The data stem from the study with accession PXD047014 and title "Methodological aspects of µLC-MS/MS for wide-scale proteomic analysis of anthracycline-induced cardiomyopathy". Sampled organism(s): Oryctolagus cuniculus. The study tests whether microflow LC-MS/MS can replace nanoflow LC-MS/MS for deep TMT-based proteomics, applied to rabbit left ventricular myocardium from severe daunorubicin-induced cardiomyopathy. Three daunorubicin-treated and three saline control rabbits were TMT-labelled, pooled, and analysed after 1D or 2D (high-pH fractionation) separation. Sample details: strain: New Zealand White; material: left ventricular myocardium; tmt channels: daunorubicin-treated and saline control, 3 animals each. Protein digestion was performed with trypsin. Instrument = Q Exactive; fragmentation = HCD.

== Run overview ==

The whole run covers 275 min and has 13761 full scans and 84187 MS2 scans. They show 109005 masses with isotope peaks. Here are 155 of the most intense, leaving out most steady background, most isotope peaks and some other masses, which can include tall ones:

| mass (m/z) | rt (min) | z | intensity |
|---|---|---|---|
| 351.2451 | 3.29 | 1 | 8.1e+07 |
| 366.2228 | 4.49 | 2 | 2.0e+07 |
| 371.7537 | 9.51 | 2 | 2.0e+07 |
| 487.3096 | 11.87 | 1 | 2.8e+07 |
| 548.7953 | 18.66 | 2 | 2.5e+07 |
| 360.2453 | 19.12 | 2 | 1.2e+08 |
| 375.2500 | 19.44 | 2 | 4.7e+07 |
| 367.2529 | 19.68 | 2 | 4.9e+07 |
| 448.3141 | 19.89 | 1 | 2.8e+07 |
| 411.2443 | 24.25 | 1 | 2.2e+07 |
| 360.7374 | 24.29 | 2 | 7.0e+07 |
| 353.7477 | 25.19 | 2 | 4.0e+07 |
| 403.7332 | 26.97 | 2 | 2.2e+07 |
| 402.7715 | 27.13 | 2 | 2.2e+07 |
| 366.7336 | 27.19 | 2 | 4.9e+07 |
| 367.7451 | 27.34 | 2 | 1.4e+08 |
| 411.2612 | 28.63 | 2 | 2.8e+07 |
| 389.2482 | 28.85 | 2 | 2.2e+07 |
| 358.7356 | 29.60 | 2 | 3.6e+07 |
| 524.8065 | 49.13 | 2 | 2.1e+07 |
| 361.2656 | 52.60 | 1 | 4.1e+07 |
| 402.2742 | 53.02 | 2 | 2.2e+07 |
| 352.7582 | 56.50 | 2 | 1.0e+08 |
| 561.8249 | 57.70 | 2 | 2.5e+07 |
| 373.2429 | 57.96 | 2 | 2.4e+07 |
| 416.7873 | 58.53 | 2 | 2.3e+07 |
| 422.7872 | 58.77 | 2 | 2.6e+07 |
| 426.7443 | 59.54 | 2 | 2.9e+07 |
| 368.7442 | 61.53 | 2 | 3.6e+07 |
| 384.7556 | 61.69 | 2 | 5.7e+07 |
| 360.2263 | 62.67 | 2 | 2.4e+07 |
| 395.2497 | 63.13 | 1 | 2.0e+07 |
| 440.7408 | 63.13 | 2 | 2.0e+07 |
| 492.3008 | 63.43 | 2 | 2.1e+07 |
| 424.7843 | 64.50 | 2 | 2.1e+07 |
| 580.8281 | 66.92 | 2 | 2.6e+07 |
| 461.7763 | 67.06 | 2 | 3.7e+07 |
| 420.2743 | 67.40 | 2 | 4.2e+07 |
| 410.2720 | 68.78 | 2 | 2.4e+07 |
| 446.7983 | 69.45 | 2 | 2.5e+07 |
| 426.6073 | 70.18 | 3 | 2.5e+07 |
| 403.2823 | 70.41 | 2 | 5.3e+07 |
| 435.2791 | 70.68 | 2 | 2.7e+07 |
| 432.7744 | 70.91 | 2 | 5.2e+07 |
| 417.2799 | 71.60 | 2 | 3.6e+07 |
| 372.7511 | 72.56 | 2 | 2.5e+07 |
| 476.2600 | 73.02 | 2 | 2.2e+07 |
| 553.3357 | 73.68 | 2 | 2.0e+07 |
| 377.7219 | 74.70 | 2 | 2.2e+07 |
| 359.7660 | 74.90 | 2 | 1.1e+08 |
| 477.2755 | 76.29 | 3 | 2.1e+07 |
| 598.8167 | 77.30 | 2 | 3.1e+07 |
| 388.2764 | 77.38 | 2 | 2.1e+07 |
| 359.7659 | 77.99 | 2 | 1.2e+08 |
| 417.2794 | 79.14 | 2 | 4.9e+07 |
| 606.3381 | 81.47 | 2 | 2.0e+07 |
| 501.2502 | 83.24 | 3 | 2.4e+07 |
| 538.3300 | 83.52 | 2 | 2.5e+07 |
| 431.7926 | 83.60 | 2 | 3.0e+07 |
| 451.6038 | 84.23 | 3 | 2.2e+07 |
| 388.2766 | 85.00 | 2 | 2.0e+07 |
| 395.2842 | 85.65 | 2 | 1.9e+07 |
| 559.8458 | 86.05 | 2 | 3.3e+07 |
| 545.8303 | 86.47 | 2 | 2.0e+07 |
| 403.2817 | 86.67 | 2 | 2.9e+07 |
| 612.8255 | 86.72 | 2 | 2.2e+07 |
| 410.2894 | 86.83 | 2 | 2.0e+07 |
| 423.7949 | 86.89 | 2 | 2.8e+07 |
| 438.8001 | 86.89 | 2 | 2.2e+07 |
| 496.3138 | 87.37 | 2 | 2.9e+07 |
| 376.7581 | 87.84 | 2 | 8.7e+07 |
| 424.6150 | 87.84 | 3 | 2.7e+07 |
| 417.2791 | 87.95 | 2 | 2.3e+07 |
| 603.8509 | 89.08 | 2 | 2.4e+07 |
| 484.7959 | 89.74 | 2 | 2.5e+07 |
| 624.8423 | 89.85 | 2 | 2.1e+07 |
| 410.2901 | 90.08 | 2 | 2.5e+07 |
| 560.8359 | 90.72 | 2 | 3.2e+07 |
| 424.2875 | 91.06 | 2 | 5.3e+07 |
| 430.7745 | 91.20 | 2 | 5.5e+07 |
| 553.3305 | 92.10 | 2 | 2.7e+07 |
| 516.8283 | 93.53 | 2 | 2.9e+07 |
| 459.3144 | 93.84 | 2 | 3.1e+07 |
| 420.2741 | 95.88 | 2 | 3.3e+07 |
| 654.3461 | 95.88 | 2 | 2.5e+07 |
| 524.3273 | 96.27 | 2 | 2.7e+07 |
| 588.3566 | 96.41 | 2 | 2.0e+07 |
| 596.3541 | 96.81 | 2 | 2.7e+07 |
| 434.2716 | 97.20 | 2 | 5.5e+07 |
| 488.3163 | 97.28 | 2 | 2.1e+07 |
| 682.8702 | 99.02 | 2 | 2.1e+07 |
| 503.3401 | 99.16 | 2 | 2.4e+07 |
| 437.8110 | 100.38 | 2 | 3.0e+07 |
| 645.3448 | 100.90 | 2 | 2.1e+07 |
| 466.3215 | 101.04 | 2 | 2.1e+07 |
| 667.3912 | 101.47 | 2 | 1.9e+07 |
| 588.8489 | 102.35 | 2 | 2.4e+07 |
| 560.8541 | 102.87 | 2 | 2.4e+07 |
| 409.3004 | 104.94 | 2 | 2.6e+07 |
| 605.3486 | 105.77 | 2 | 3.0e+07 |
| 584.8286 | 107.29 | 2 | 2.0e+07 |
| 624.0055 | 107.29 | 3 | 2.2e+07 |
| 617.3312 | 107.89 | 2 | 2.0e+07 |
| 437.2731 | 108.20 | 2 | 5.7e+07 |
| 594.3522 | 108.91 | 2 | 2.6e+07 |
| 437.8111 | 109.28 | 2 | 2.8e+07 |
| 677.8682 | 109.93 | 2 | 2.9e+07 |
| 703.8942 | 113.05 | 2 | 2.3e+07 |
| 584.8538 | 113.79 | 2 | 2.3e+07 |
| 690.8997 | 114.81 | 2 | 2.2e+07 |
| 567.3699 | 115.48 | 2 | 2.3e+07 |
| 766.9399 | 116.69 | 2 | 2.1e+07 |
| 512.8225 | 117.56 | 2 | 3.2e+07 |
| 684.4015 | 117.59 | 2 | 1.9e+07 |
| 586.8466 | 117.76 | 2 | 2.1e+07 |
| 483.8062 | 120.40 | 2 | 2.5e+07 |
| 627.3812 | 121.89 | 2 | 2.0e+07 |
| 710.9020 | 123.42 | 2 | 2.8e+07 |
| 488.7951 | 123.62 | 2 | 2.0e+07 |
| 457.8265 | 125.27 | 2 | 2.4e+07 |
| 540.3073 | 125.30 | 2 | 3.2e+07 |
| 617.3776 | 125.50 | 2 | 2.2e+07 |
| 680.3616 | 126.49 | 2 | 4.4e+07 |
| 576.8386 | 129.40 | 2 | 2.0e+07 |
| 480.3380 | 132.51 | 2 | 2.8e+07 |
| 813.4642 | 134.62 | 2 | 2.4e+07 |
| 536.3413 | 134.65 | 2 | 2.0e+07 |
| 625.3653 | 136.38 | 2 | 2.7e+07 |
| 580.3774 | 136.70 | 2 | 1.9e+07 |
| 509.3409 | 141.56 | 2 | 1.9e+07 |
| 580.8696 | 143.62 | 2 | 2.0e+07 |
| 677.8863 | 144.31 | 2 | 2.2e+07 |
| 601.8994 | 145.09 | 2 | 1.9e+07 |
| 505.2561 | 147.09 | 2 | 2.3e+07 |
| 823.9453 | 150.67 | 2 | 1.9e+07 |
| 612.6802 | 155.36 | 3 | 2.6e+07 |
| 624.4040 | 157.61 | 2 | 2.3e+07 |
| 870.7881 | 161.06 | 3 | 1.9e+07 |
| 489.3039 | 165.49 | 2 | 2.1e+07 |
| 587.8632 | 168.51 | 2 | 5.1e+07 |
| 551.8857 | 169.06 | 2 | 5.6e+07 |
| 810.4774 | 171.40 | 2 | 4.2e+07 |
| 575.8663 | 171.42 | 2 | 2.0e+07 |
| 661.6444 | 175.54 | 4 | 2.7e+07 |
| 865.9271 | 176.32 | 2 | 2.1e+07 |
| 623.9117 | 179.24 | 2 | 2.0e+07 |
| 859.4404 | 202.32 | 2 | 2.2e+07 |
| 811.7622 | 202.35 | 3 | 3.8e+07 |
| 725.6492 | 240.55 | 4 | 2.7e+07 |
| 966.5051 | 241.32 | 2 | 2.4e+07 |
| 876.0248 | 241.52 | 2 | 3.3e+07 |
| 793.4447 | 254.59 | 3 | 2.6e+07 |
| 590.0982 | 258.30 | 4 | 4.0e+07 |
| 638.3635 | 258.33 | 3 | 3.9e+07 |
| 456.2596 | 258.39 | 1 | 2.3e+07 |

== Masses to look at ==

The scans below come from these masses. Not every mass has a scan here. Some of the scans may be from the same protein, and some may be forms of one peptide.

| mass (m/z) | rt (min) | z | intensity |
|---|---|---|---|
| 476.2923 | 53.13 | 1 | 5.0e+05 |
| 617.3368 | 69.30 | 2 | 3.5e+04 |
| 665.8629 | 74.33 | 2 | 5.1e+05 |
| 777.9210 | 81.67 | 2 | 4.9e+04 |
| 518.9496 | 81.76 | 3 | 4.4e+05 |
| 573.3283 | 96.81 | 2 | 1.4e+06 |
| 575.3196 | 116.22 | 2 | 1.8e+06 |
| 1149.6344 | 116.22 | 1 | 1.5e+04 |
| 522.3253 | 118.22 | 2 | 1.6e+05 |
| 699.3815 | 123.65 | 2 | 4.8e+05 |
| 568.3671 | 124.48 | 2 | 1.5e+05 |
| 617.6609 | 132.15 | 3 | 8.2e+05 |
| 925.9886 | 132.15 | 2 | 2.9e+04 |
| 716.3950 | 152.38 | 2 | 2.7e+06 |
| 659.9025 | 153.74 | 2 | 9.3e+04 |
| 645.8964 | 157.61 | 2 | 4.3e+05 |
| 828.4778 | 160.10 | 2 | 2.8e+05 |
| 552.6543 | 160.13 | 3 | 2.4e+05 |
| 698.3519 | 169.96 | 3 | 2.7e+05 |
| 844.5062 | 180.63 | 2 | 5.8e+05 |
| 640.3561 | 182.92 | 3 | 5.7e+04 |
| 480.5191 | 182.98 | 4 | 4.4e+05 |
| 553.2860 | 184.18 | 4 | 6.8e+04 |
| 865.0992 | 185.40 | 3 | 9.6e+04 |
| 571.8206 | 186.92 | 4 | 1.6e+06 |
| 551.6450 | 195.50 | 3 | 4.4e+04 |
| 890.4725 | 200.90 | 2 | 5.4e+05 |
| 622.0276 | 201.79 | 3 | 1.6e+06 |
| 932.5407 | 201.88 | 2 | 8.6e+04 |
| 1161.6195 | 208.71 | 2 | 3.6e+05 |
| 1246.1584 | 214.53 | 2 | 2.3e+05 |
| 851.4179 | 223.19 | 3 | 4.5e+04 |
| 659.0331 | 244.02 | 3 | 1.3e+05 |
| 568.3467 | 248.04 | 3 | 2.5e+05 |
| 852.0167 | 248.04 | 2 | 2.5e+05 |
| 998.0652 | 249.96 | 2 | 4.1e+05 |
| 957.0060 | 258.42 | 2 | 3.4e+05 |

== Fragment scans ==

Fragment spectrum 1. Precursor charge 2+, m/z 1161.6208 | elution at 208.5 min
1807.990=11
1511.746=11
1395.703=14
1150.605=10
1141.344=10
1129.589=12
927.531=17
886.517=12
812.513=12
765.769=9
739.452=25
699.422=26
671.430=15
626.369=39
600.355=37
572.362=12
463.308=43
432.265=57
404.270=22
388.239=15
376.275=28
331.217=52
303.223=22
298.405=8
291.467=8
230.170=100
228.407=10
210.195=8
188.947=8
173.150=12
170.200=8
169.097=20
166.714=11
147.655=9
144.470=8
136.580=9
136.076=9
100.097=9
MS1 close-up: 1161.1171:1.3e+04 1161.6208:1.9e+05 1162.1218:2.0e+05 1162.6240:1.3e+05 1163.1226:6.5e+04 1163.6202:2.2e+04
Fragment matches: Y immonium (136.08), internal-PA (169.10), tag ion (230.17), a1 (303.22), b1 (331.22), y1 (376.28), a2 (404.27), b2 (432.27), y2 (463.31), a4 (572.36), b4 (600.36), y3 (626.37), a5 (671.43), b5 (699.42), y4 (739.45), b6 (812.51), y5 (886.52), b7 (927.53), b9 (1129.59), y10 (1395.70)
Peptide: [TMT6plex]-TTPAVLDSDGSYFLYSK[TMT6plex]
Conf.: 0.99
Other possibilities: nothing close
From: a variant or close relative of Ig gamma chain C region (P01870)

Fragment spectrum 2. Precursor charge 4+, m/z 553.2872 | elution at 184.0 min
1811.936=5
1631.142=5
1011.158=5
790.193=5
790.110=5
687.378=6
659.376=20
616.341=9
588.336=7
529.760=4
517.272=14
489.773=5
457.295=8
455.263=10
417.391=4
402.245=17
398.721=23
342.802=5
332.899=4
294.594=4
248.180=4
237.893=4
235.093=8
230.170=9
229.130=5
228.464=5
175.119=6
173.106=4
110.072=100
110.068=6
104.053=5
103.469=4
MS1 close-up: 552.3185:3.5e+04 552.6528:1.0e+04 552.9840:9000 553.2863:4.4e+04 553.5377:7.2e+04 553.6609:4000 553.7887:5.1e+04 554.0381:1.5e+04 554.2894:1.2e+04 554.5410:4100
Fragment matches: M immonium (104.05), H immonium (110.07), y1 (175.12), y2-NH3 (229.13), tag ion (230.17), b5++ (398.72), y4 (402.25), b6++ (455.26), b2 (457.30), y5 (517.27), b7++ (529.76), b3 (588.34), y6 (616.34), b4 (659.38), y7 (687.38)
Peptide: [TMT6plex]-INMAHLC[Methylthio]IAGSHAVN[Deamidated]GVAR
Conf.: 0.99
Other possibilities: nothing close
From: Glycogen phosphorylase, muscle form (PYGM, P00489)

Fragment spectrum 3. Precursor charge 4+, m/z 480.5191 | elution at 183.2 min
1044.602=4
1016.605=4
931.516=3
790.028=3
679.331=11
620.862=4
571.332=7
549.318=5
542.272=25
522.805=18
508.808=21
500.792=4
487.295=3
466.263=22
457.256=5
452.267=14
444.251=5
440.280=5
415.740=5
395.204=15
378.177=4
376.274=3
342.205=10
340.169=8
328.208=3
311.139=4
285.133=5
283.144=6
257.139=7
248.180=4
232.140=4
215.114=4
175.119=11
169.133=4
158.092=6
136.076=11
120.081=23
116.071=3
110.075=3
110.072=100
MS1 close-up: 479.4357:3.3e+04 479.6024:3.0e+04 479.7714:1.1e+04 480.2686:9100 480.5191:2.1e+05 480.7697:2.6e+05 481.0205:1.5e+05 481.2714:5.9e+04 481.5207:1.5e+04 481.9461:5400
Fragment matches: H immonium (110.07), F immonium (120.08), Y immonium (136.08), y1-NH3 (158.09), y1 (175.12), y2-NH3 (215.11), y2 (232.14), internal-HF-CO (257.14), internal-FY-CO (283.14), internal-HF (285.13), internal-FY (311.14), y5++ (340.17), b4++ (342.21), y3-NH3 (378.18), y3 (395.20), b5++ (415.74), b2-NH3 (440.28), b6-H2O++ (457.26), b6++ (466.26), b7++ (522.81), y4 (542.27), b8++ (571.33), b9++ (620.86), y5 (679.33), b6 (931.52), a7 (1016.61), b7 (1044.60)
Peptide: [TMT6plex]-ARPEFTLPVHFYGR
Conf.: 0.99
Other possibilities: nothing close
From: Glycogen phosphorylase, muscle form (PYGM, P00489)

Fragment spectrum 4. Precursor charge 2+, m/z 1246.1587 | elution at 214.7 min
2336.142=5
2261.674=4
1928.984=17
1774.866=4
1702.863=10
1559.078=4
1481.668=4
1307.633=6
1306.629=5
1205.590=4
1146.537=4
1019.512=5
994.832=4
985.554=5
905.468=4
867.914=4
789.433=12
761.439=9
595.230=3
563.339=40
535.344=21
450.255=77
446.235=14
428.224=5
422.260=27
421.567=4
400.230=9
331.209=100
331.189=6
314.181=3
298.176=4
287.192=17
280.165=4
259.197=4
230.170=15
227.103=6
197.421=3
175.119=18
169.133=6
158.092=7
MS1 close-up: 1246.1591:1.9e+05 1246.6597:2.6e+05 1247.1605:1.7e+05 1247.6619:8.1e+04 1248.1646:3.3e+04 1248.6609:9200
Fragment matches: y1-NH3 (158.09), y1 (175.12), internal-PE (227.10), tag ion (230.17), a1 (259.20), internal-PVT-H2O (280.17), b1 (287.19), internal-PVT (298.18), y3-NH3 (314.18), y3 (331.21), a2 (422.26), y4-H2O (428.22), y4 (446.24), b2 (450.26), a3 (535.34), b3 (563.34), a5 (761.44), b5 (789.43), y9 (905.47), b7 (985.55), y10 (1019.51), y11 (1205.59), y12 (1306.63), y12 iso1 (1307.63), y16 (1702.86), y18 (1928.98)
Peptide: [TMT6plex]-GYLPEPVTVTWNSGTLTN[Deamidated]GVR
Conf.: 0.99
Other possibilities: nothing close
From: Ig gamma chain C region (P01870)

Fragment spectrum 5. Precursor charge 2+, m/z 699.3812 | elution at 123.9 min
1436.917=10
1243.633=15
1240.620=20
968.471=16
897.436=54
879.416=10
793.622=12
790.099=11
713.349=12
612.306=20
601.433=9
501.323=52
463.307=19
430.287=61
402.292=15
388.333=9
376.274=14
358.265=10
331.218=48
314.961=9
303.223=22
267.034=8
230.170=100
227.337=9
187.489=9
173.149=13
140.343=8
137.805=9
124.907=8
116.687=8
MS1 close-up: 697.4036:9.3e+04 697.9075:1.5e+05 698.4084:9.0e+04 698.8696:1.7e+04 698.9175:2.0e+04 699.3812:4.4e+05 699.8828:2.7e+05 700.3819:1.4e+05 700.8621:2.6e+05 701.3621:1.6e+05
Fragment matches: tag ion (230.17), a1 (303.22), b1 (331.22), y1-H2O (358.27), y1 (376.27), a2 (402.29), b2 (430.29), y2 (463.31), b3 (501.32), y3 (612.31), y4 (713.35), y6-H2O (879.42), y6 (897.44), y7 (968.47)
Peptide: [TMT6plex]-TVAPSTC[Methylthio]SK[TMT6plex]
Conf.: 0.99
Other possibilities: nothing close
From: Ig gamma chain C region (P01870)

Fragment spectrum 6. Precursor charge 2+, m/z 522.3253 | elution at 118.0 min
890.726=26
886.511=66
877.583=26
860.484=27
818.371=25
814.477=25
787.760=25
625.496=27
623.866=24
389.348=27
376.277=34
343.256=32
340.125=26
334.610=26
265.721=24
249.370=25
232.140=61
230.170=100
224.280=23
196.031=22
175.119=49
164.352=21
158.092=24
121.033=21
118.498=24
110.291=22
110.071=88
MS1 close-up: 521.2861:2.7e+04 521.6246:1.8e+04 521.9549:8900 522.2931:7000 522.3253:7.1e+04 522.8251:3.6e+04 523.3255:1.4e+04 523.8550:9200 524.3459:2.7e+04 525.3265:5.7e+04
Fragment matches: none made
Peptide: no confident match

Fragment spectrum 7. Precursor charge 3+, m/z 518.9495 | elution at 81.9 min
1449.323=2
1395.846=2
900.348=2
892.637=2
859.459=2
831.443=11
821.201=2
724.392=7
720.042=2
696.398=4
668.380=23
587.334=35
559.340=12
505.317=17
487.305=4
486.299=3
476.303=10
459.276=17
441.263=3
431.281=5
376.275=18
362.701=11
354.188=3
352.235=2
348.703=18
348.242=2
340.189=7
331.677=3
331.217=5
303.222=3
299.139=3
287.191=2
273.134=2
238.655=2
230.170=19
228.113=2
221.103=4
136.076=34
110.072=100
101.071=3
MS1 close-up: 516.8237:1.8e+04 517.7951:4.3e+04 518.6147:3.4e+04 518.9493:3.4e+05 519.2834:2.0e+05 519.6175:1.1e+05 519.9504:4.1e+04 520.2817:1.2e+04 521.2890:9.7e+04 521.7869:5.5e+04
Fragment matches: Q immonium (101.07), H immonium (110.07), Y immonium (136.08), tag ion (230.17), a1 (303.22), b1 (331.22), b4-NH3++ (354.19), b4++ (362.70), y1 (376.28), a2 (431.28), b2-H2O (441.26), b2 (459.28), y2-H2O (487.31), y2 (505.32), a3 (559.34), b3 (587.33), y3 (668.38), a4 (696.40), b4 (724.39), y4 (831.44)
Peptide: [TMT6plex]-TQQHYYEK[TMT6plex]
Conf.: 0.99
Other possibilities: nothing close
From: Glycogen phosphorylase, muscle form (PYGM, P00489)

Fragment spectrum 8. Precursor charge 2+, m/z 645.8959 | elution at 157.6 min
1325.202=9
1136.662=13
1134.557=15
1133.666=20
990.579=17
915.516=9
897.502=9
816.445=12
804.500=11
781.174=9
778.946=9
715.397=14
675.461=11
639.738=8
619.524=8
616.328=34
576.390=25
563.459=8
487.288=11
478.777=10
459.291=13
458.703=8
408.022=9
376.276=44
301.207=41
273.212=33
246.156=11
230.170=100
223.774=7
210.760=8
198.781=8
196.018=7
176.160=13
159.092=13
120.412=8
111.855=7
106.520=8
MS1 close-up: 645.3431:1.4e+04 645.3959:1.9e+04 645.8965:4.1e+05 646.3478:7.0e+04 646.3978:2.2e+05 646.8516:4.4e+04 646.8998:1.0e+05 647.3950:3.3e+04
Fragment matches: W immonium (159.09), tag ion (230.17), a1 (273.21), b1 (301.21), y1 (376.28), a2 (459.29), b2 (487.29), y3 (576.39), b3 (616.33), y4 (675.46), b4 (715.40), y5 (804.50), b5 (816.45), b6-H2O (897.50), b6 (915.52), y6 (990.58)
Peptide: [TMT6plex]-AWEVTVK[TMT6plex]
Conf.: 0.99
Other possibilities: nothing close
From: Glycogen phosphorylase, muscle form (PYGM, P00489)

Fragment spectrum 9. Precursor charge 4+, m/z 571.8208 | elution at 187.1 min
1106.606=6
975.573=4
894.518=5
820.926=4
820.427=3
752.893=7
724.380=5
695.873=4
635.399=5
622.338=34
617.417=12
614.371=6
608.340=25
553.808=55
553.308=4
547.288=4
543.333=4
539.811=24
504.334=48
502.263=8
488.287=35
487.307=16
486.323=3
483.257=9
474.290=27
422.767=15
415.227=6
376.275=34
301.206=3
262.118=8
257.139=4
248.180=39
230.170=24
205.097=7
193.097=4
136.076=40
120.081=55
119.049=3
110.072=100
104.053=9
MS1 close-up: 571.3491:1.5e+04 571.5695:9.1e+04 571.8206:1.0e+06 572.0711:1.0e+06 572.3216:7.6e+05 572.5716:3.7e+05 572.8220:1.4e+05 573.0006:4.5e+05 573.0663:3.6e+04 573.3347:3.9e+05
Fragment matches: M immonium (104.05), Y immonium (136.08), tag ion (230.17), y1 (376.28), b2 (474.29), b6++ (539.81)
Peptide: [TMT6plex]-MIREYRQMVETELK[TMT6plex]
Conf.: 0.60
Other possibilities: nothing close
From: 14-3-3 protein epsilon (YWHAE, A0A5F9DHA9), if the peptide is right

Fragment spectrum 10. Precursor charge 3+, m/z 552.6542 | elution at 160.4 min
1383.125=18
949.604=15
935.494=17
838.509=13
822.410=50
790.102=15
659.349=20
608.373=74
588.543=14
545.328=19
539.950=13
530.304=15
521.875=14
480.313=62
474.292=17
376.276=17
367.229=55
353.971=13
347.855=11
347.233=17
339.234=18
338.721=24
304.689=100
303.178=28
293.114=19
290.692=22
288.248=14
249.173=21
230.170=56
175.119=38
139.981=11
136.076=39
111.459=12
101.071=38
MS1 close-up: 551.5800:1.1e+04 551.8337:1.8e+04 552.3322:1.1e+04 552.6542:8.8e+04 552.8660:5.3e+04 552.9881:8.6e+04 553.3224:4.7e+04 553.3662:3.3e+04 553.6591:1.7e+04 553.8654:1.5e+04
Fragment matches: Q immonium (101.07), Y immonium (136.08), y1 (175.12), tag ion (230.17), internal-YE (293.11), y2 (303.18), b3++ (304.69), a1 (339.23), b1 (367.23), b2 (480.31), y4 (530.30), b3 (608.37), y5 (659.35), y6 (822.41), y7 (935.49)
Peptide: [TMT6plex]-HLQIIYEINQR
Conf.: 0.99
Other possibilities: nothing close
From: Glycogen phosphorylase, muscle form (PYGM, P00489)

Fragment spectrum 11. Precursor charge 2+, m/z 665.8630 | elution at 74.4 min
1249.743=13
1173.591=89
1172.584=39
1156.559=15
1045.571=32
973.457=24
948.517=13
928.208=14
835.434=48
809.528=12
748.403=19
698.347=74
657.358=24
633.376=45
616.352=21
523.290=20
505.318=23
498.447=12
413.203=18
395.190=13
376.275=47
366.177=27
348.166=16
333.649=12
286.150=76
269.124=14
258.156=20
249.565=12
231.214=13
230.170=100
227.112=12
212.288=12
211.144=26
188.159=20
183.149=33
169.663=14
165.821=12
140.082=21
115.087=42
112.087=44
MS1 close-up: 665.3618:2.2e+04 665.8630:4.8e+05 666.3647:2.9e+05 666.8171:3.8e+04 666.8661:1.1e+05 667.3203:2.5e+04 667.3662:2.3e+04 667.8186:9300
Fragment matches: R-NH3 immonium (112.09), internal-PL-CO (183.15), internal-PL (211.14), tag ion (230.17), a2 (258.16), b2-NH3 (269.12), b2 (286.15), b3-NH3 (366.18), y1 (376.28), internal-PLSD (413.20), y2 (505.32), y7++ (523.29), y3-NH3 (616.35), y3 (633.38), b6 (698.35), y4 (748.40), y5 (835.43), y6 (948.52), y7 (1045.57)
Peptide: [Acetyl]-SRPLSDQEK[TMT6plex]
Conf.: 0.99
Other possibilities: nothing close
From: Glycogen phosphorylase, muscle form (PYGM, P00489)

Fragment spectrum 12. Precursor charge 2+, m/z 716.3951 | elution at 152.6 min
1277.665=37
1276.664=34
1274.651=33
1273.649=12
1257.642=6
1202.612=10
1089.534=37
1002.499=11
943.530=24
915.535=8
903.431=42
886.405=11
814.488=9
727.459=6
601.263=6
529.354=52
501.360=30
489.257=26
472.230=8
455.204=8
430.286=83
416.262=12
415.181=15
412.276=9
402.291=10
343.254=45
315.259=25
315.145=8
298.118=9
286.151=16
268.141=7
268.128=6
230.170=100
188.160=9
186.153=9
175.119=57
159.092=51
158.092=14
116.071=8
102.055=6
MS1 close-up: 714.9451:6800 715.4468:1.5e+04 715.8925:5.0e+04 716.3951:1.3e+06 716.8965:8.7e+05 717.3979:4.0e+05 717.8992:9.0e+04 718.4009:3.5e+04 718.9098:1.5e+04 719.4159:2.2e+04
Fragment matches: E immonium (102.06), y1-NH3 (158.09), W immonium (159.09), y1 (175.12), tag ion (230.17), y2-NH3 (286.15), internal-WQ (315.15), a1 (315.26), b1 (343.25), a2 (402.29), b2-H2O (412.28), internal-PTSE (415.18), b2 (430.29), y3-NH3 (472.23), y3 (489.26), a3 (501.36), b3 (529.35), internal-PTSEW (601.26), b5 (727.46), b6 (814.49), y7-NH3 (886.41), y7 (903.43), a7 (915.54), b7 (943.53), y8 (1002.50), y9 (1089.53)
Peptide: [TMT6plex]-LSVPTSEWQR
Conf.: 0.99
Other possibilities: nothing close
From: Ig gamma chain C region (P01870)

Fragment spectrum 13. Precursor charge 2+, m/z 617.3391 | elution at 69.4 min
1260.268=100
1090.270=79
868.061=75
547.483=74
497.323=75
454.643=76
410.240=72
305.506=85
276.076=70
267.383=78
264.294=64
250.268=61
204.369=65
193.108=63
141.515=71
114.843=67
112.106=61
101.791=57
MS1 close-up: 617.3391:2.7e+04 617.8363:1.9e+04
Fragment matches: none made
Peptide: unassigned

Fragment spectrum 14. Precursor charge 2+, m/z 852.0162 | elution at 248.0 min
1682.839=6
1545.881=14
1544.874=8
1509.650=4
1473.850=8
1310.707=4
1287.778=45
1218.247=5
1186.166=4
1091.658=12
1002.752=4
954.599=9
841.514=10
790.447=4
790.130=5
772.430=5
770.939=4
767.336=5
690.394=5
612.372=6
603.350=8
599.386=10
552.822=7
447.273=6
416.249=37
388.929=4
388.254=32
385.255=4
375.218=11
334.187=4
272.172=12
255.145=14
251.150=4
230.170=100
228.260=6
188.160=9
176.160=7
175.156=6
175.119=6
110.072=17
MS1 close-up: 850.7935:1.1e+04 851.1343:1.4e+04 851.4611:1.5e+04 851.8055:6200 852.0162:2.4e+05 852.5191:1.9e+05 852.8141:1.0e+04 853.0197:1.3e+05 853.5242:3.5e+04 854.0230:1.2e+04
Fragment matches: H immonium (110.07), y1 (175.12), tag ion (230.17), internal-HL (251.15), y2-NH3 (255.15), y2 (272.17), internal-PVH (334.19), y3 (385.26), a1 (388.25), b1 (416.25), internal-PVHL (447.27), b7++ (552.82), y5 (599.39), b8++ (603.35), b3 (612.37), y7 (841.51), y8 (954.60), y9 (1091.66), y11 (1287.78)
Peptide: [TMT6plex]-WPVHLLETLLPR
Conf.: 0.99
Other possibilities: nothing close
From: Glycogen phosphorylase, muscle form (PYGM, P00489)

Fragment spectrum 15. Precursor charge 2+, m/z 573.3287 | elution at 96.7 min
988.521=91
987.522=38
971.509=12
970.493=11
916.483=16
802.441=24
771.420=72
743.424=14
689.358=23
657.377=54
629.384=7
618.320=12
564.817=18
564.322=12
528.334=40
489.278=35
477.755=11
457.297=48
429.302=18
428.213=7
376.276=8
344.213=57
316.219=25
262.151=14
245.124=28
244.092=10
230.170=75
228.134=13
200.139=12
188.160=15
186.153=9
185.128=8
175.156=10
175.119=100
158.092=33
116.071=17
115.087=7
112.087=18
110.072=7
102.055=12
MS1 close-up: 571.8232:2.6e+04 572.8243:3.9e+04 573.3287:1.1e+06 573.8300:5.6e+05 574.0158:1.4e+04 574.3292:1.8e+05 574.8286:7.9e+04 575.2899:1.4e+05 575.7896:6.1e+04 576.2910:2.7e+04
Fragment matches: E immonium (102.06), R-NH3 immonium (112.09), y1-NH3 (158.09), y1 (175.12), internal-LA (185.13), internal-NI-CO (200.14), internal-NI (228.13), tag ion (230.17), internal-EN (244.09), y2-NH3 (245.12), y2 (262.15), a1 (316.22), b1 (344.21), internal-LAEN (428.21), a2 (429.30), b2 (457.30), y4 (489.28), b3 (528.33), prec-H2O++ (564.32), prec-NH3++ (564.82), y5 (618.32), a4 (629.38), b4 (657.38), y6 (689.36), a5 (743.42), b5 (771.42), y7 (802.44)
Peptide: [TMT6plex]-NLAENISR
Conf.: 0.99
Other possibilities: nothing close
From: Glycogen phosphorylase, muscle form (PYGM, P00489)

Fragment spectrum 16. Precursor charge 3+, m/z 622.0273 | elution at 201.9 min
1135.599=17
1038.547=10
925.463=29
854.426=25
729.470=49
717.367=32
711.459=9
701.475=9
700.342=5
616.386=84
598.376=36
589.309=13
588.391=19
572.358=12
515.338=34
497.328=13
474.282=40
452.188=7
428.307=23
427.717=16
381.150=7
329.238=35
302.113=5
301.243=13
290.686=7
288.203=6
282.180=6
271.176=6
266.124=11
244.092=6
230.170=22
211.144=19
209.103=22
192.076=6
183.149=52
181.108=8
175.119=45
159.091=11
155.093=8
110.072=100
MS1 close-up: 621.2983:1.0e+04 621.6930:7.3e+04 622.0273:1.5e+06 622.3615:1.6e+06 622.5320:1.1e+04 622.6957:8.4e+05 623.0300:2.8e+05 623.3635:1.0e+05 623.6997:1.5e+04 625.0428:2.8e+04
Fragment matches: H immonium (110.07), W immonium (159.09), y1 (175.12), internal-AH-CO (181.11), internal-LP-CO (183.15), internal-AH (209.10), internal-LP (211.14), tag ion (230.17), internal-QD (244.09), internal-HQ (266.12), y2-NH3 (271.18), internal-PIA (282.18), y2 (288.20), a1 (301.24), internal-DW (302.11), b1 (329.24), internal-HQD (381.15), y6++ (427.72), b2 (428.31), internal-AHQD (452.19), y3 (474.28), b3-H2O (497.33), b3 (515.34), a4 (588.39), y4 (589.31), b4-H2O (598.38), b4 (616.39), y5-NH3 (700.34), a5 (701.48), b5-H2O (711.46), y5 (717.37), b5 (729.47), y6 (854.43), y7 (925.46), y8 (1038.55), y9 (1135.60)
Peptide: [TMT6plex]-VVSTLPIAHQDWLR
Conf.: 0.99
Other possibilities: nothing close
From: a variant or close relative of Ig gamma chain C region (P01870)

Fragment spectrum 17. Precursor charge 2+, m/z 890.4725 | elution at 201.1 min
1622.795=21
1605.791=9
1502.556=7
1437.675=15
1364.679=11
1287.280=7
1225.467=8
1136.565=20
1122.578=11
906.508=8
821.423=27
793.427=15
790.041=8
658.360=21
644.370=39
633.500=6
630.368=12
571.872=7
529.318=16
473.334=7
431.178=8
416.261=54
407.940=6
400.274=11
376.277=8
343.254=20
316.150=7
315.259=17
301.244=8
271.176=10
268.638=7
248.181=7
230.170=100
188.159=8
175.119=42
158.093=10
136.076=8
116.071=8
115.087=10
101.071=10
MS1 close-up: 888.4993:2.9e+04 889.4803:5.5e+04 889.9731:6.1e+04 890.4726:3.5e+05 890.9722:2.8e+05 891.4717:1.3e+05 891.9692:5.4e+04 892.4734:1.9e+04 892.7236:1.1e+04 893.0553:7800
Fragment matches: Q immonium (101.07), Y immonium (136.08), y1-NH3 (158.09), y1 (175.12), tag ion (230.17), y2-NH3 (271.18), a1 (315.26), internal-ISD (316.15), b1 (343.25), b2 (400.27), y3 (416.26), internal-SDLD (431.18), b3 (529.32), a4 (630.37), y5 (644.37), b4 (658.36), a5 (793.43), b5 (821.42), y9 (1122.58), b8 (1136.57), b10 (1364.68), y12 (1437.68)
Peptide: [TMT6plex]-IGEEYISDLDQLR
Conf.: 0.99
Other possibilities: nothing close
From: Glycogen phosphorylase, muscle form (PYGM, P00489)

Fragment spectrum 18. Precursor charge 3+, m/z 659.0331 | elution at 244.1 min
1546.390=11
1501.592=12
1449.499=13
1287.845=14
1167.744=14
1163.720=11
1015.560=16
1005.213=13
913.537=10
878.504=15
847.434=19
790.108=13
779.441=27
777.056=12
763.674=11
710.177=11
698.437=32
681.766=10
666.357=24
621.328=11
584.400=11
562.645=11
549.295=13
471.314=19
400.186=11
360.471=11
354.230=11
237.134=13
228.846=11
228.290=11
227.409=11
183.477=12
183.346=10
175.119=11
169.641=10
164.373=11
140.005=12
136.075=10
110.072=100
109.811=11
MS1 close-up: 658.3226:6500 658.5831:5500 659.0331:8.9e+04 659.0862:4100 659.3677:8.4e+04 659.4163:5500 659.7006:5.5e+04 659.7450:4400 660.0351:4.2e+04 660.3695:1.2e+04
Fragment matches: H immonium (110.07), Y immonium (136.08), y1 (175.12), internal-HV (237.13), b2 (471.31), b7++ (549.30), b3 (584.40), y5 (666.36), b4 (698.44), y6 (779.44), b5 (847.43), y7 (878.50), y8 (1015.56)
Peptide: [TMT6plex]-QLLNC[Methylthio]LHVITLYNR
Conf.: 0.99
Other possibilities: nothing close
From: Glycogen phosphorylase, muscle form (PYGM, P00489)

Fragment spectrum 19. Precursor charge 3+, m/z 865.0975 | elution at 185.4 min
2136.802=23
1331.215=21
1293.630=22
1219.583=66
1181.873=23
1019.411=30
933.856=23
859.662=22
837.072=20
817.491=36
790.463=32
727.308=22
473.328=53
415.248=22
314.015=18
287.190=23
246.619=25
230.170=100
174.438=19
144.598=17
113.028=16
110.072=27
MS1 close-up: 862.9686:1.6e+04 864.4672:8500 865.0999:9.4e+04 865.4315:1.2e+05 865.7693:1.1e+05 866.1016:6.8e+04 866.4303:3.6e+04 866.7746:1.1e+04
Fragment matches: tag ion (230.17), b1 (287.19), b2 (415.25), y2 (473.33), b4 (727.31), y5 (790.46), b6 (1019.41)
Peptide: [TMT6plex]-GQYC[Methylthio]YELDETAVRPGYPK[TMT6plex]
Conf.: 0.90
Other possibilities: nothing close
From: Vitronectin (VTN, P22458)

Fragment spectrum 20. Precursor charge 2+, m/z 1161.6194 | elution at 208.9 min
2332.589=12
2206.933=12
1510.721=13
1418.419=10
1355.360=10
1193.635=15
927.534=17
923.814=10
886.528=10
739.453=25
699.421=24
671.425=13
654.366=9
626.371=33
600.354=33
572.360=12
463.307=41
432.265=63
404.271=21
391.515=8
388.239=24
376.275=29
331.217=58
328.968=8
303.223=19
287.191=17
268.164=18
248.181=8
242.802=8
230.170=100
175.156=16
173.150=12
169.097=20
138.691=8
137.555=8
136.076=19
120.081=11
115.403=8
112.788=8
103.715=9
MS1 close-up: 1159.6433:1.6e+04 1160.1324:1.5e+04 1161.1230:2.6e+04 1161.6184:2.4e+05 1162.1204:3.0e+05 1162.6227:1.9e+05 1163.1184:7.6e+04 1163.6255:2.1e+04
Same precursor as scan 1 and at about the same time. Shared peaks include that scan's b4, b5, b7, y1, y2, y3, y4 and y5.
Fragment matches: F immonium (120.08), Y immonium (136.08), internal-PA (169.10), tag ion (230.17), internal-PAV (268.16), a1 (303.22), b1 (331.22), y1 (376.28), a2 (404.27), b2 (432.27), y2 (463.31), a4 (572.36), b4 (600.35), y3 (626.37), a5 (671.43), b5 (699.42), y4 (739.45), y5 (886.53), b7 (927.53), y8 (1193.64), y11 (1510.72)
Peptide: [TMT6plex]-TTPAVLDSDGSYFLYSK[TMT6plex]
Conf.: 0.99
Other possibilities: nothing close
From: a variant or close relative of Ig gamma chain C region (P01870)

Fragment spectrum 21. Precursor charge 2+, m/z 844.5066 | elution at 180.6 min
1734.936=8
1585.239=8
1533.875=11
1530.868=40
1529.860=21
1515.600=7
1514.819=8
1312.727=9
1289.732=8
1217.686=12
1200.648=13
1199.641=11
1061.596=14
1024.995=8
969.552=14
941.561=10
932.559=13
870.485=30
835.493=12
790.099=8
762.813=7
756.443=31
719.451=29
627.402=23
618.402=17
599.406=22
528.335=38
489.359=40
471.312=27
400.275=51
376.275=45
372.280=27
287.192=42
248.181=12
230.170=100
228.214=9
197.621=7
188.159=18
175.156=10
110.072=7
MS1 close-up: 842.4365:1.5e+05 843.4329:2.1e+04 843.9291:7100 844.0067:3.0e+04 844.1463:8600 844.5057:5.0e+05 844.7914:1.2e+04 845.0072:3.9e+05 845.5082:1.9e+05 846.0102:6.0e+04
Fragment matches: tag ion (230.17), b1 (287.19), a2 (372.28), y1 (376.28), b2 (400.28), b3 (471.31), y2 (489.36), b4 (528.34), a5 (599.41), y3 (618.40), b5 (627.40), y4 (719.45), b6 (756.44), prec-H2O++ (835.49), b7 (870.49), y6 (932.56), a8 (941.56), b8 (969.55), y7 (1061.60), b10 (1199.64), b10 iso1 (1200.65), y9 (1217.69), b11 (1312.73)
Peptide: [TMT6plex]-GLAGVENVTELK[TMT6plex]
Conf.: 0.99
Other possibilities: nothing close
From: Glycogen phosphorylase, muscle form (PYGM, P00489)

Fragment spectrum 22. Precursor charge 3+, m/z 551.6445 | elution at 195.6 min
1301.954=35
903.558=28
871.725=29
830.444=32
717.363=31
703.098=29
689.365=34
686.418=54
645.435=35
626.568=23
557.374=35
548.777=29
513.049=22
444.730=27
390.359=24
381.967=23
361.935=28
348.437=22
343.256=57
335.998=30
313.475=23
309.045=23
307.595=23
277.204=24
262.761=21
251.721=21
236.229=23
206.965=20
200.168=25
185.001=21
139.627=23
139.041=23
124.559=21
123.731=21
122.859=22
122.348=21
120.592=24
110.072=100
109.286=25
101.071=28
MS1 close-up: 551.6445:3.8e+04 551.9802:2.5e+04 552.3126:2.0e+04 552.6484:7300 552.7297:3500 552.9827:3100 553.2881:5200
Fragment matches: Q immonium (101.07), H immonium (110.07), b1 (343.26), b7++ (548.78), y5 (557.37), y6 (686.42), a4 (689.37), b4 (717.36), b5 (830.44)
Peptide: [TMT6plex]-LPC[Methylthio]QLHEVIVAR
Conf.: 0.90
Other possibilities: nothing close
From: Calpain-2 catalytic subunit (CAPN2, G1TKY3)

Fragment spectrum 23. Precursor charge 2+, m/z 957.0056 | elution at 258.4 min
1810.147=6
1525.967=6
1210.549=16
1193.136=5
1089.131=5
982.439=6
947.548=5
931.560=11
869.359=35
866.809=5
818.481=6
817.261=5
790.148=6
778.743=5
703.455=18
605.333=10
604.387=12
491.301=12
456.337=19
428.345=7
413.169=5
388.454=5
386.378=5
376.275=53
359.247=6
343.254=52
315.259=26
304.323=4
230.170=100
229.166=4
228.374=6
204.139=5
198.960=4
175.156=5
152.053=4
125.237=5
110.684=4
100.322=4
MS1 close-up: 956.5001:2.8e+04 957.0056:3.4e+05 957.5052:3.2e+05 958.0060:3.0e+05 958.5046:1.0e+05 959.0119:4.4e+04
Fragment matches: tag ion (230.17), a1 (315.26), b1 (343.25), y1-NH3 (359.25), y1 (376.28), a2 (428.35), b2 (456.34), y2 (491.30), y3 (604.39), b3 (605.33), y4 (703.46), y5 (818.48), b5 (869.36), y6 (931.56), b6 (982.44), b8 (1210.55)
Peptide: [TMT6plex]-LIC[Methylthio]C[Methylthio]DILDVLDK[TMT6plex]
Conf.: 0.99
Other possibilities: nothing close
From: 14-3-3 protein epsilon (YWHAE, A0A5F9DHA9)

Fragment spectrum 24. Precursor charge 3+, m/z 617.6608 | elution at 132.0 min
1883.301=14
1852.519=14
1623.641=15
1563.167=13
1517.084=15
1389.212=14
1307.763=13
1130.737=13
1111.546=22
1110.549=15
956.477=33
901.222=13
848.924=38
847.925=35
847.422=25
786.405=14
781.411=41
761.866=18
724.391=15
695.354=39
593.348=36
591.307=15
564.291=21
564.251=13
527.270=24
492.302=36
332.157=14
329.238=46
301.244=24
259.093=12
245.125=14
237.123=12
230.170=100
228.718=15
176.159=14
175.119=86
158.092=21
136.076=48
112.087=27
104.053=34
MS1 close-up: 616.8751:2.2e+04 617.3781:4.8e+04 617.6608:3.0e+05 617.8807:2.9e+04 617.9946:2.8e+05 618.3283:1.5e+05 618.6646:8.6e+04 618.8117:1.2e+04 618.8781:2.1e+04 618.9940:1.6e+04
Fragment matches: M immonium (104.05), R-NH3 immonium (112.09), Y immonium (136.08), y1-NH3 (158.09), y1 (175.12), tag ion (230.17), y2-NH3 (245.13), internal-EE (259.09), a1 (301.24), b1 (329.24), y3-NH3 (332.16), b2 (492.30), y9-NH3++ (527.27), y10++ (564.29), y5 (591.31), b3 (593.35), b10++ (695.35), b4 (724.39), y13++ (761.87), b5 (781.41), b12-H2O++ (786.41), y8-NH3 (956.48), y10-NH3 (1110.55)
Peptide: [TMT6plex]-VYTMGPPREELSSR
Conf.: 0.99
Other possibilities: nothing close
From: Ig gamma chain C region (P01870)

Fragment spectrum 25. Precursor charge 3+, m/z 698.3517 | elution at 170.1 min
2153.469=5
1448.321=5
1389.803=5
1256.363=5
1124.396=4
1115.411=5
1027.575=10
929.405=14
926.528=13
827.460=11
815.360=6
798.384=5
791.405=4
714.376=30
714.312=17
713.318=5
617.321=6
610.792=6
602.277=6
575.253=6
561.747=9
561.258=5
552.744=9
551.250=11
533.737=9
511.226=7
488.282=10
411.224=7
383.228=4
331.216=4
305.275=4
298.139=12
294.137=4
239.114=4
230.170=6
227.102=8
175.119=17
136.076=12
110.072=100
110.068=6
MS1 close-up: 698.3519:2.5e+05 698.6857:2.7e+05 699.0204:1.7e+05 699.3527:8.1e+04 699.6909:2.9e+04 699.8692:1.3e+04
Fragment matches: H immonium (110.07), Y immonium (136.08), y1 (175.12), internal-PE (227.10), tag ion (230.17), internal-HT (239.11), internal-PEA (298.14), b1 (331.22), internal-LPEA (411.22), y4 (488.28), b7++ (533.74), b3 (551.25), b8-H2O++ (575.25), y5 (617.32), b4 (714.31), y6 (714.38), b5 (815.36), y7 (827.46), y8 (926.53), b6 (929.41), y9 (1027.58)
Peptide: [TMT6plex]-TC[Methylthio]AYTNHTVLPEALER
Conf.: 0.99
Other possibilities: nothing close
From: Glycogen phosphorylase, muscle form (PYGM, P00489)

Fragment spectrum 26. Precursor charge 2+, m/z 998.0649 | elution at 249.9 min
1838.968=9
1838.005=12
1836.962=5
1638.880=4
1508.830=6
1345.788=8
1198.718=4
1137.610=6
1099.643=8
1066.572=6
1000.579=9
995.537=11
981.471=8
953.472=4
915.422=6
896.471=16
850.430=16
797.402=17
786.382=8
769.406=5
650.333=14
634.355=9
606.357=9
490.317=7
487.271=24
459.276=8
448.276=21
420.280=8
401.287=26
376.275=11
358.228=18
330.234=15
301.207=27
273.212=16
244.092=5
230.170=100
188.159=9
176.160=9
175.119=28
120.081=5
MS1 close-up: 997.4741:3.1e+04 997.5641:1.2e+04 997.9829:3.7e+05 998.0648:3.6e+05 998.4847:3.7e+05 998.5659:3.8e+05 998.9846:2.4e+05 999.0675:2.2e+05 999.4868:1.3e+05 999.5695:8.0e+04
Fragment matches: F immonium (120.08), y1 (175.12), tag ion (230.17), internal-QD (244.09), a1 (330.23), b1 (358.23), y3 (401.29), a2 (459.28), b2 (487.27), b3 (650.33), a4 (769.41), b4 (797.40), b5 (896.47), b6 (995.54), y9 (1000.58), b7 (1066.57), y10 (1099.64), b8 (1137.61), y11 (1198.72), y12 (1345.79)
Peptide: [TMT6plex]-QEYFVVAATLQDIIR
Conf.: 0.99
Other possibilities: nothing close
From: Glycogen phosphorylase, muscle form (PYGM, P00489)
Further peaks fit a co-eluting peptide: [TMT6plex]-AFWSEMVEC[Methylthio]FNK[TMT6plex], charge 2, m/z 997.98; its peaks: y1 (376.28), b2 (448.28), y2 (490.32), b3 (634.36), y4 (786.38), b5 (850.43), y5 (915.42), b6 (981.47)

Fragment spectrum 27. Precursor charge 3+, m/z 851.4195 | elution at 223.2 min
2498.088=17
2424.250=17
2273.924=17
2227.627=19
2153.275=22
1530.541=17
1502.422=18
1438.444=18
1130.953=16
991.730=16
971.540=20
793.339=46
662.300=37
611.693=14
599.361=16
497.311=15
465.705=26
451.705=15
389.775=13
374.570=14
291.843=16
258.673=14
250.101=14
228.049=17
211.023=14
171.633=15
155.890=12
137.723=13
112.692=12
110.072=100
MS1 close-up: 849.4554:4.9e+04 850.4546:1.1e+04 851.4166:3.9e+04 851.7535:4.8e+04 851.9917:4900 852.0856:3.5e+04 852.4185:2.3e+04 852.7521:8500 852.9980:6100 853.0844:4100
Fragment matches: H immonium (110.07), b6++ (465.71), b4 (662.30), b5 (793.34)
Peptide: [TMT6plex]-MGEDMHTIGFGIYEVPEELR
Conf.: 0.60
Other possibilities: nothing close
From: Calpain-2 catalytic subunit (CAPN2, G1TKY3), if the peptide is right

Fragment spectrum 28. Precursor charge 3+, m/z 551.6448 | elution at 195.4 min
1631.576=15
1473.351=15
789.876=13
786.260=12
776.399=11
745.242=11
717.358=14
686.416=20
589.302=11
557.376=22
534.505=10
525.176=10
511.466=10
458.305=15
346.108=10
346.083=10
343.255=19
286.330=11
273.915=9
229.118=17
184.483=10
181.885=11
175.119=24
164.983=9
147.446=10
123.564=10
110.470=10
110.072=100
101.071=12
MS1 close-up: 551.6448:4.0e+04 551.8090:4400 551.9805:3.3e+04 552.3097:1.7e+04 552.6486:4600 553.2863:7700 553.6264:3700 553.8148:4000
The same precursor as scan 22 and at about the same time. Recurring here: that scan's b1, b4, y5 and y6.
Fragment matches: Q immonium (101.07), H immonium (110.07), y1 (175.12), internal-EV (229.12), b1 (343.26), y4 (458.31), y5 (557.38), b3 (589.30), y6 (686.42), b4 (717.36)
Peptide: [TMT6plex]-LPC[Methylthio]QLHEVIVAR
Conf.: 0.99
Other possibilities: nothing close
From: Calpain-2 catalytic subunit (CAPN2, G1TKY3)

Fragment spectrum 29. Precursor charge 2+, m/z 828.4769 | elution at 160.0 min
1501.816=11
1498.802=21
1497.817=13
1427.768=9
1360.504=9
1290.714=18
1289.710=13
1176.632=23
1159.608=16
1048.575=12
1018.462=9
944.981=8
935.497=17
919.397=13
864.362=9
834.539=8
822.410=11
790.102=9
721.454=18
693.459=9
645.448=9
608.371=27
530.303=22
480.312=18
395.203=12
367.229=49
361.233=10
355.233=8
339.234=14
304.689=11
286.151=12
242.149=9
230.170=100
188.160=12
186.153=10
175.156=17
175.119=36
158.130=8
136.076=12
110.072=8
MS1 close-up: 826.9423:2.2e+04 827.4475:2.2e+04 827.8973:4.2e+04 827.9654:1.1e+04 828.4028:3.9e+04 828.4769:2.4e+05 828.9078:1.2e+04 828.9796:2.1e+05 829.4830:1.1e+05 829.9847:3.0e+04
Same neutral mass as scan 10, at another charge and at about the same time. Shared peaks include that scan's b1, b2, b3, y1, y4, y6 and y7.
Fragment matches: H immonium (110.07), Y immonium (136.08), y1 (175.12), tag ion (230.17), internal-LQ (242.15), y2-NH3 (286.15), a1 (339.23), internal-LQI (355.23), b1 (367.23), b2 (480.31), y4 (530.30), b3 (608.37), a4 (693.46), b4 (721.45), y6 (822.41), b5 (834.54), y7 (935.50), y8 (1048.58), y9-NH3 (1159.61), y9 (1176.63), y10 (1289.71), y10 iso1 (1290.71)
Peptide: [TMT6plex]-HLQIIYEINQR
Conf.: 0.99
Other possibilities: nothing close
From: Glycogen phosphorylase, muscle form (PYGM, P00489)

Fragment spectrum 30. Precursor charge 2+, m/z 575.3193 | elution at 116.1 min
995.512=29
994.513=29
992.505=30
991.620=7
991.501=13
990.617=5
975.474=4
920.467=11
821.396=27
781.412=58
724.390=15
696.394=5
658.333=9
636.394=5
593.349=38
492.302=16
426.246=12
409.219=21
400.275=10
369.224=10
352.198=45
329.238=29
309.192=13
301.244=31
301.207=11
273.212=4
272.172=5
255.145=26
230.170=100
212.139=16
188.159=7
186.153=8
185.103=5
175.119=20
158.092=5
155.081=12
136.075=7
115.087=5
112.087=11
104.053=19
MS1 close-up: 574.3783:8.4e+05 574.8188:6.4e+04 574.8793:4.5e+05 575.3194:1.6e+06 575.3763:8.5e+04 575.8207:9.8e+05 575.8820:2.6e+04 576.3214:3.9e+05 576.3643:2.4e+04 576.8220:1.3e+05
Compared with scan 24, this peptide measures about 701.34 Da lighter. Shared peaks include scan 24's b1, b2, b3, b4, b5 and y1.
Fragment matches: M immonium (104.05), R-NH3 immonium (112.09), Y immonium (136.08), internal-GP (155.08), y1-NH3 (158.09), y1 (175.12), tag ion (230.17), y2-NH3 (255.15), y2 (272.17), a1 (301.24), b1 (329.24), y3-NH3 (352.20), y3 (369.22), y4-NH3 (409.22), y4 (426.25), b2 (492.30), b3 (593.35), y6 (658.33), a4 (696.39), b4 (724.39), b5 (781.41), y7 (821.40)
Peptide: [TMT6plex]-VYTMGPPR
Conf.: 0.99
Other possibilities: nothing close
From: Ig gamma chain C region (P01870)

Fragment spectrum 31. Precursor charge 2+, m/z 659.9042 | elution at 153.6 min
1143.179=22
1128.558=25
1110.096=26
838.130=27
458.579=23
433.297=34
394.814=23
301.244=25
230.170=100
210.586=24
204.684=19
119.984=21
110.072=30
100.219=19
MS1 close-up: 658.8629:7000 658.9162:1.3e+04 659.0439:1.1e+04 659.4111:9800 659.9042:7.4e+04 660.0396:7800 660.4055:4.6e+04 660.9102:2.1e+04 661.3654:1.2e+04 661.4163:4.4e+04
Fragment matches: none made
Peptide: unknown

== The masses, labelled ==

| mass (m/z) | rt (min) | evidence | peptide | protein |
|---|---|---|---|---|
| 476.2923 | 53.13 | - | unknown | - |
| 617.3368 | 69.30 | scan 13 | unknown | - |
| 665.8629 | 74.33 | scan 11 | [Acetyl]-SRPLSDQEK[TMT6plex] | PYGM |
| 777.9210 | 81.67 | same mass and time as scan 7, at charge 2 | [TMT6plex]-TQQHYYEK[TMT6plex] | PYGM |
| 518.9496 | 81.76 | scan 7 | [TMT6plex]-TQQHYYEK[TMT6plex] | PYGM |
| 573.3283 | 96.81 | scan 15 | [TMT6plex]-NLAENISR | PYGM |
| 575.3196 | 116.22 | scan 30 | [TMT6plex]-VYTMGPPR | Ig gamma chain C region (P01870) |
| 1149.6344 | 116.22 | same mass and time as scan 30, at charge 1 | [TMT6plex]-VYTMGPPR | Ig gamma chain C region (P01870) |
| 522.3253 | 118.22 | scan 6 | unknown | - |
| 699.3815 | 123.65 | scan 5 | [TMT6plex]-TVAPSTC[Methylthio]SK[TMT6plex] | Ig gamma chain C region (P01870) |
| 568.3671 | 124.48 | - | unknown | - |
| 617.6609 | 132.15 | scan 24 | [TMT6plex]-VYTMGPPREELSSR | Ig gamma chain C region (P01870) |
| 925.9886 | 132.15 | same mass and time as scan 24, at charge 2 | [TMT6plex]-VYTMGPPREELSSR | Ig gamma chain C region (P01870) |
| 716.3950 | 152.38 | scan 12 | [TMT6plex]-LSVPTSEWQR | Ig gamma chain C region (P01870) |
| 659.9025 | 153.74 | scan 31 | unknown | - |
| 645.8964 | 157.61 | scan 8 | [TMT6plex]-AWEVTVK[TMT6plex] | PYGM |
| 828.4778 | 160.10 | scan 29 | [TMT6plex]-HLQIIYEINQR | PYGM |
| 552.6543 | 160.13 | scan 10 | [TMT6plex]-HLQIIYEINQR | PYGM |
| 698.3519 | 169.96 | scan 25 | [TMT6plex]-TC[Methylthio]AYTNHTVLPEALER | PYGM |
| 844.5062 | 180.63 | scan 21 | [TMT6plex]-GLAGVENVTELK[TMT6plex] | PYGM |
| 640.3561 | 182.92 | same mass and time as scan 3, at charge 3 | [TMT6plex]-ARPEFTLPVHFYGR | PYGM |
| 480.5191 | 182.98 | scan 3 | [TMT6plex]-ARPEFTLPVHFYGR | PYGM |
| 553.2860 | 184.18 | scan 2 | [TMT6plex]-INMAHLC[Methylthio]IAGSHAVN[Deamidated]GVAR | PYGM |
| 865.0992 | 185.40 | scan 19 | [TMT6plex]-GQYC[Methylthio]YELDETAVRPGYPK[TMT6plex] | VTN |
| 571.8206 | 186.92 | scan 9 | [TMT6plex]-MIREYRQMVETELK[TMT6plex] (uncertain) | YWHAE, if the peptide is right |
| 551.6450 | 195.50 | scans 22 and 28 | [TMT6plex]-LPC[Methylthio]QLHEVIVAR | CAPN2 |
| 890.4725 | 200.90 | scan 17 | [TMT6plex]-IGEEYISDLDQLR | PYGM |
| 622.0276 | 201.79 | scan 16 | [TMT6plex]-VVSTLPIAHQDWLR | a variant or close relative of Ig gamma chain C region (P01870) |
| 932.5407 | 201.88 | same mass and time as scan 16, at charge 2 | [TMT6plex]-VVSTLPIAHQDWLR | a variant or close relative of Ig gamma chain C region (P01870) |
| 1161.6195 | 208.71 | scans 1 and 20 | [TMT6plex]-TTPAVLDSDGSYFLYSK[TMT6plex] | a variant or close relative of Ig gamma chain C region (P01870) |
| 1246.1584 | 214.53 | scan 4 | [TMT6plex]-GYLPEPVTVTWNSGTLTN[Deamidated]GVR | Ig gamma chain C region (P01870) |
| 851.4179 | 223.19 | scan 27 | [TMT6plex]-MGEDMHTIGFGIYEVPEELR (uncertain) | CAPN2, if the peptide is right |
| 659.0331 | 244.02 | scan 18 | [TMT6plex]-QLLNC[Methylthio]LHVITLYNR | PYGM |
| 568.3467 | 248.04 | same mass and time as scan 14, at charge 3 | [TMT6plex]-WPVHLLETLLPR | PYGM |
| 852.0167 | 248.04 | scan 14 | [TMT6plex]-WPVHLLETLLPR | PYGM |
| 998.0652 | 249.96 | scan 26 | [TMT6plex]-QEYFVVAATLQDIIR | PYGM |
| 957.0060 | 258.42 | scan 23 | [TMT6plex]-LIC[Methylthio]C[Methylthio]DILDVLDK[TMT6plex] | YWHAE |

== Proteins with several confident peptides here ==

- Scans 1, 4, 5, 12, 16, 20, 24 and 30: 7 peptides of Ig gamma chain C region (P01870) or of its close relatives.
- Scans 2, 3, 7, 8, 10, 11, 14, 15, 17, 18, 21, 25, 26 and 29: 13 peptides of Glycogen phosphorylase, muscle form (PYGM, P00489). These scans cover residues 2-10, 18-29, 71-78, 193-206, 271-278, 296-310, 365-410, 440-458, 508-520 and 577-590 of its 843 residues.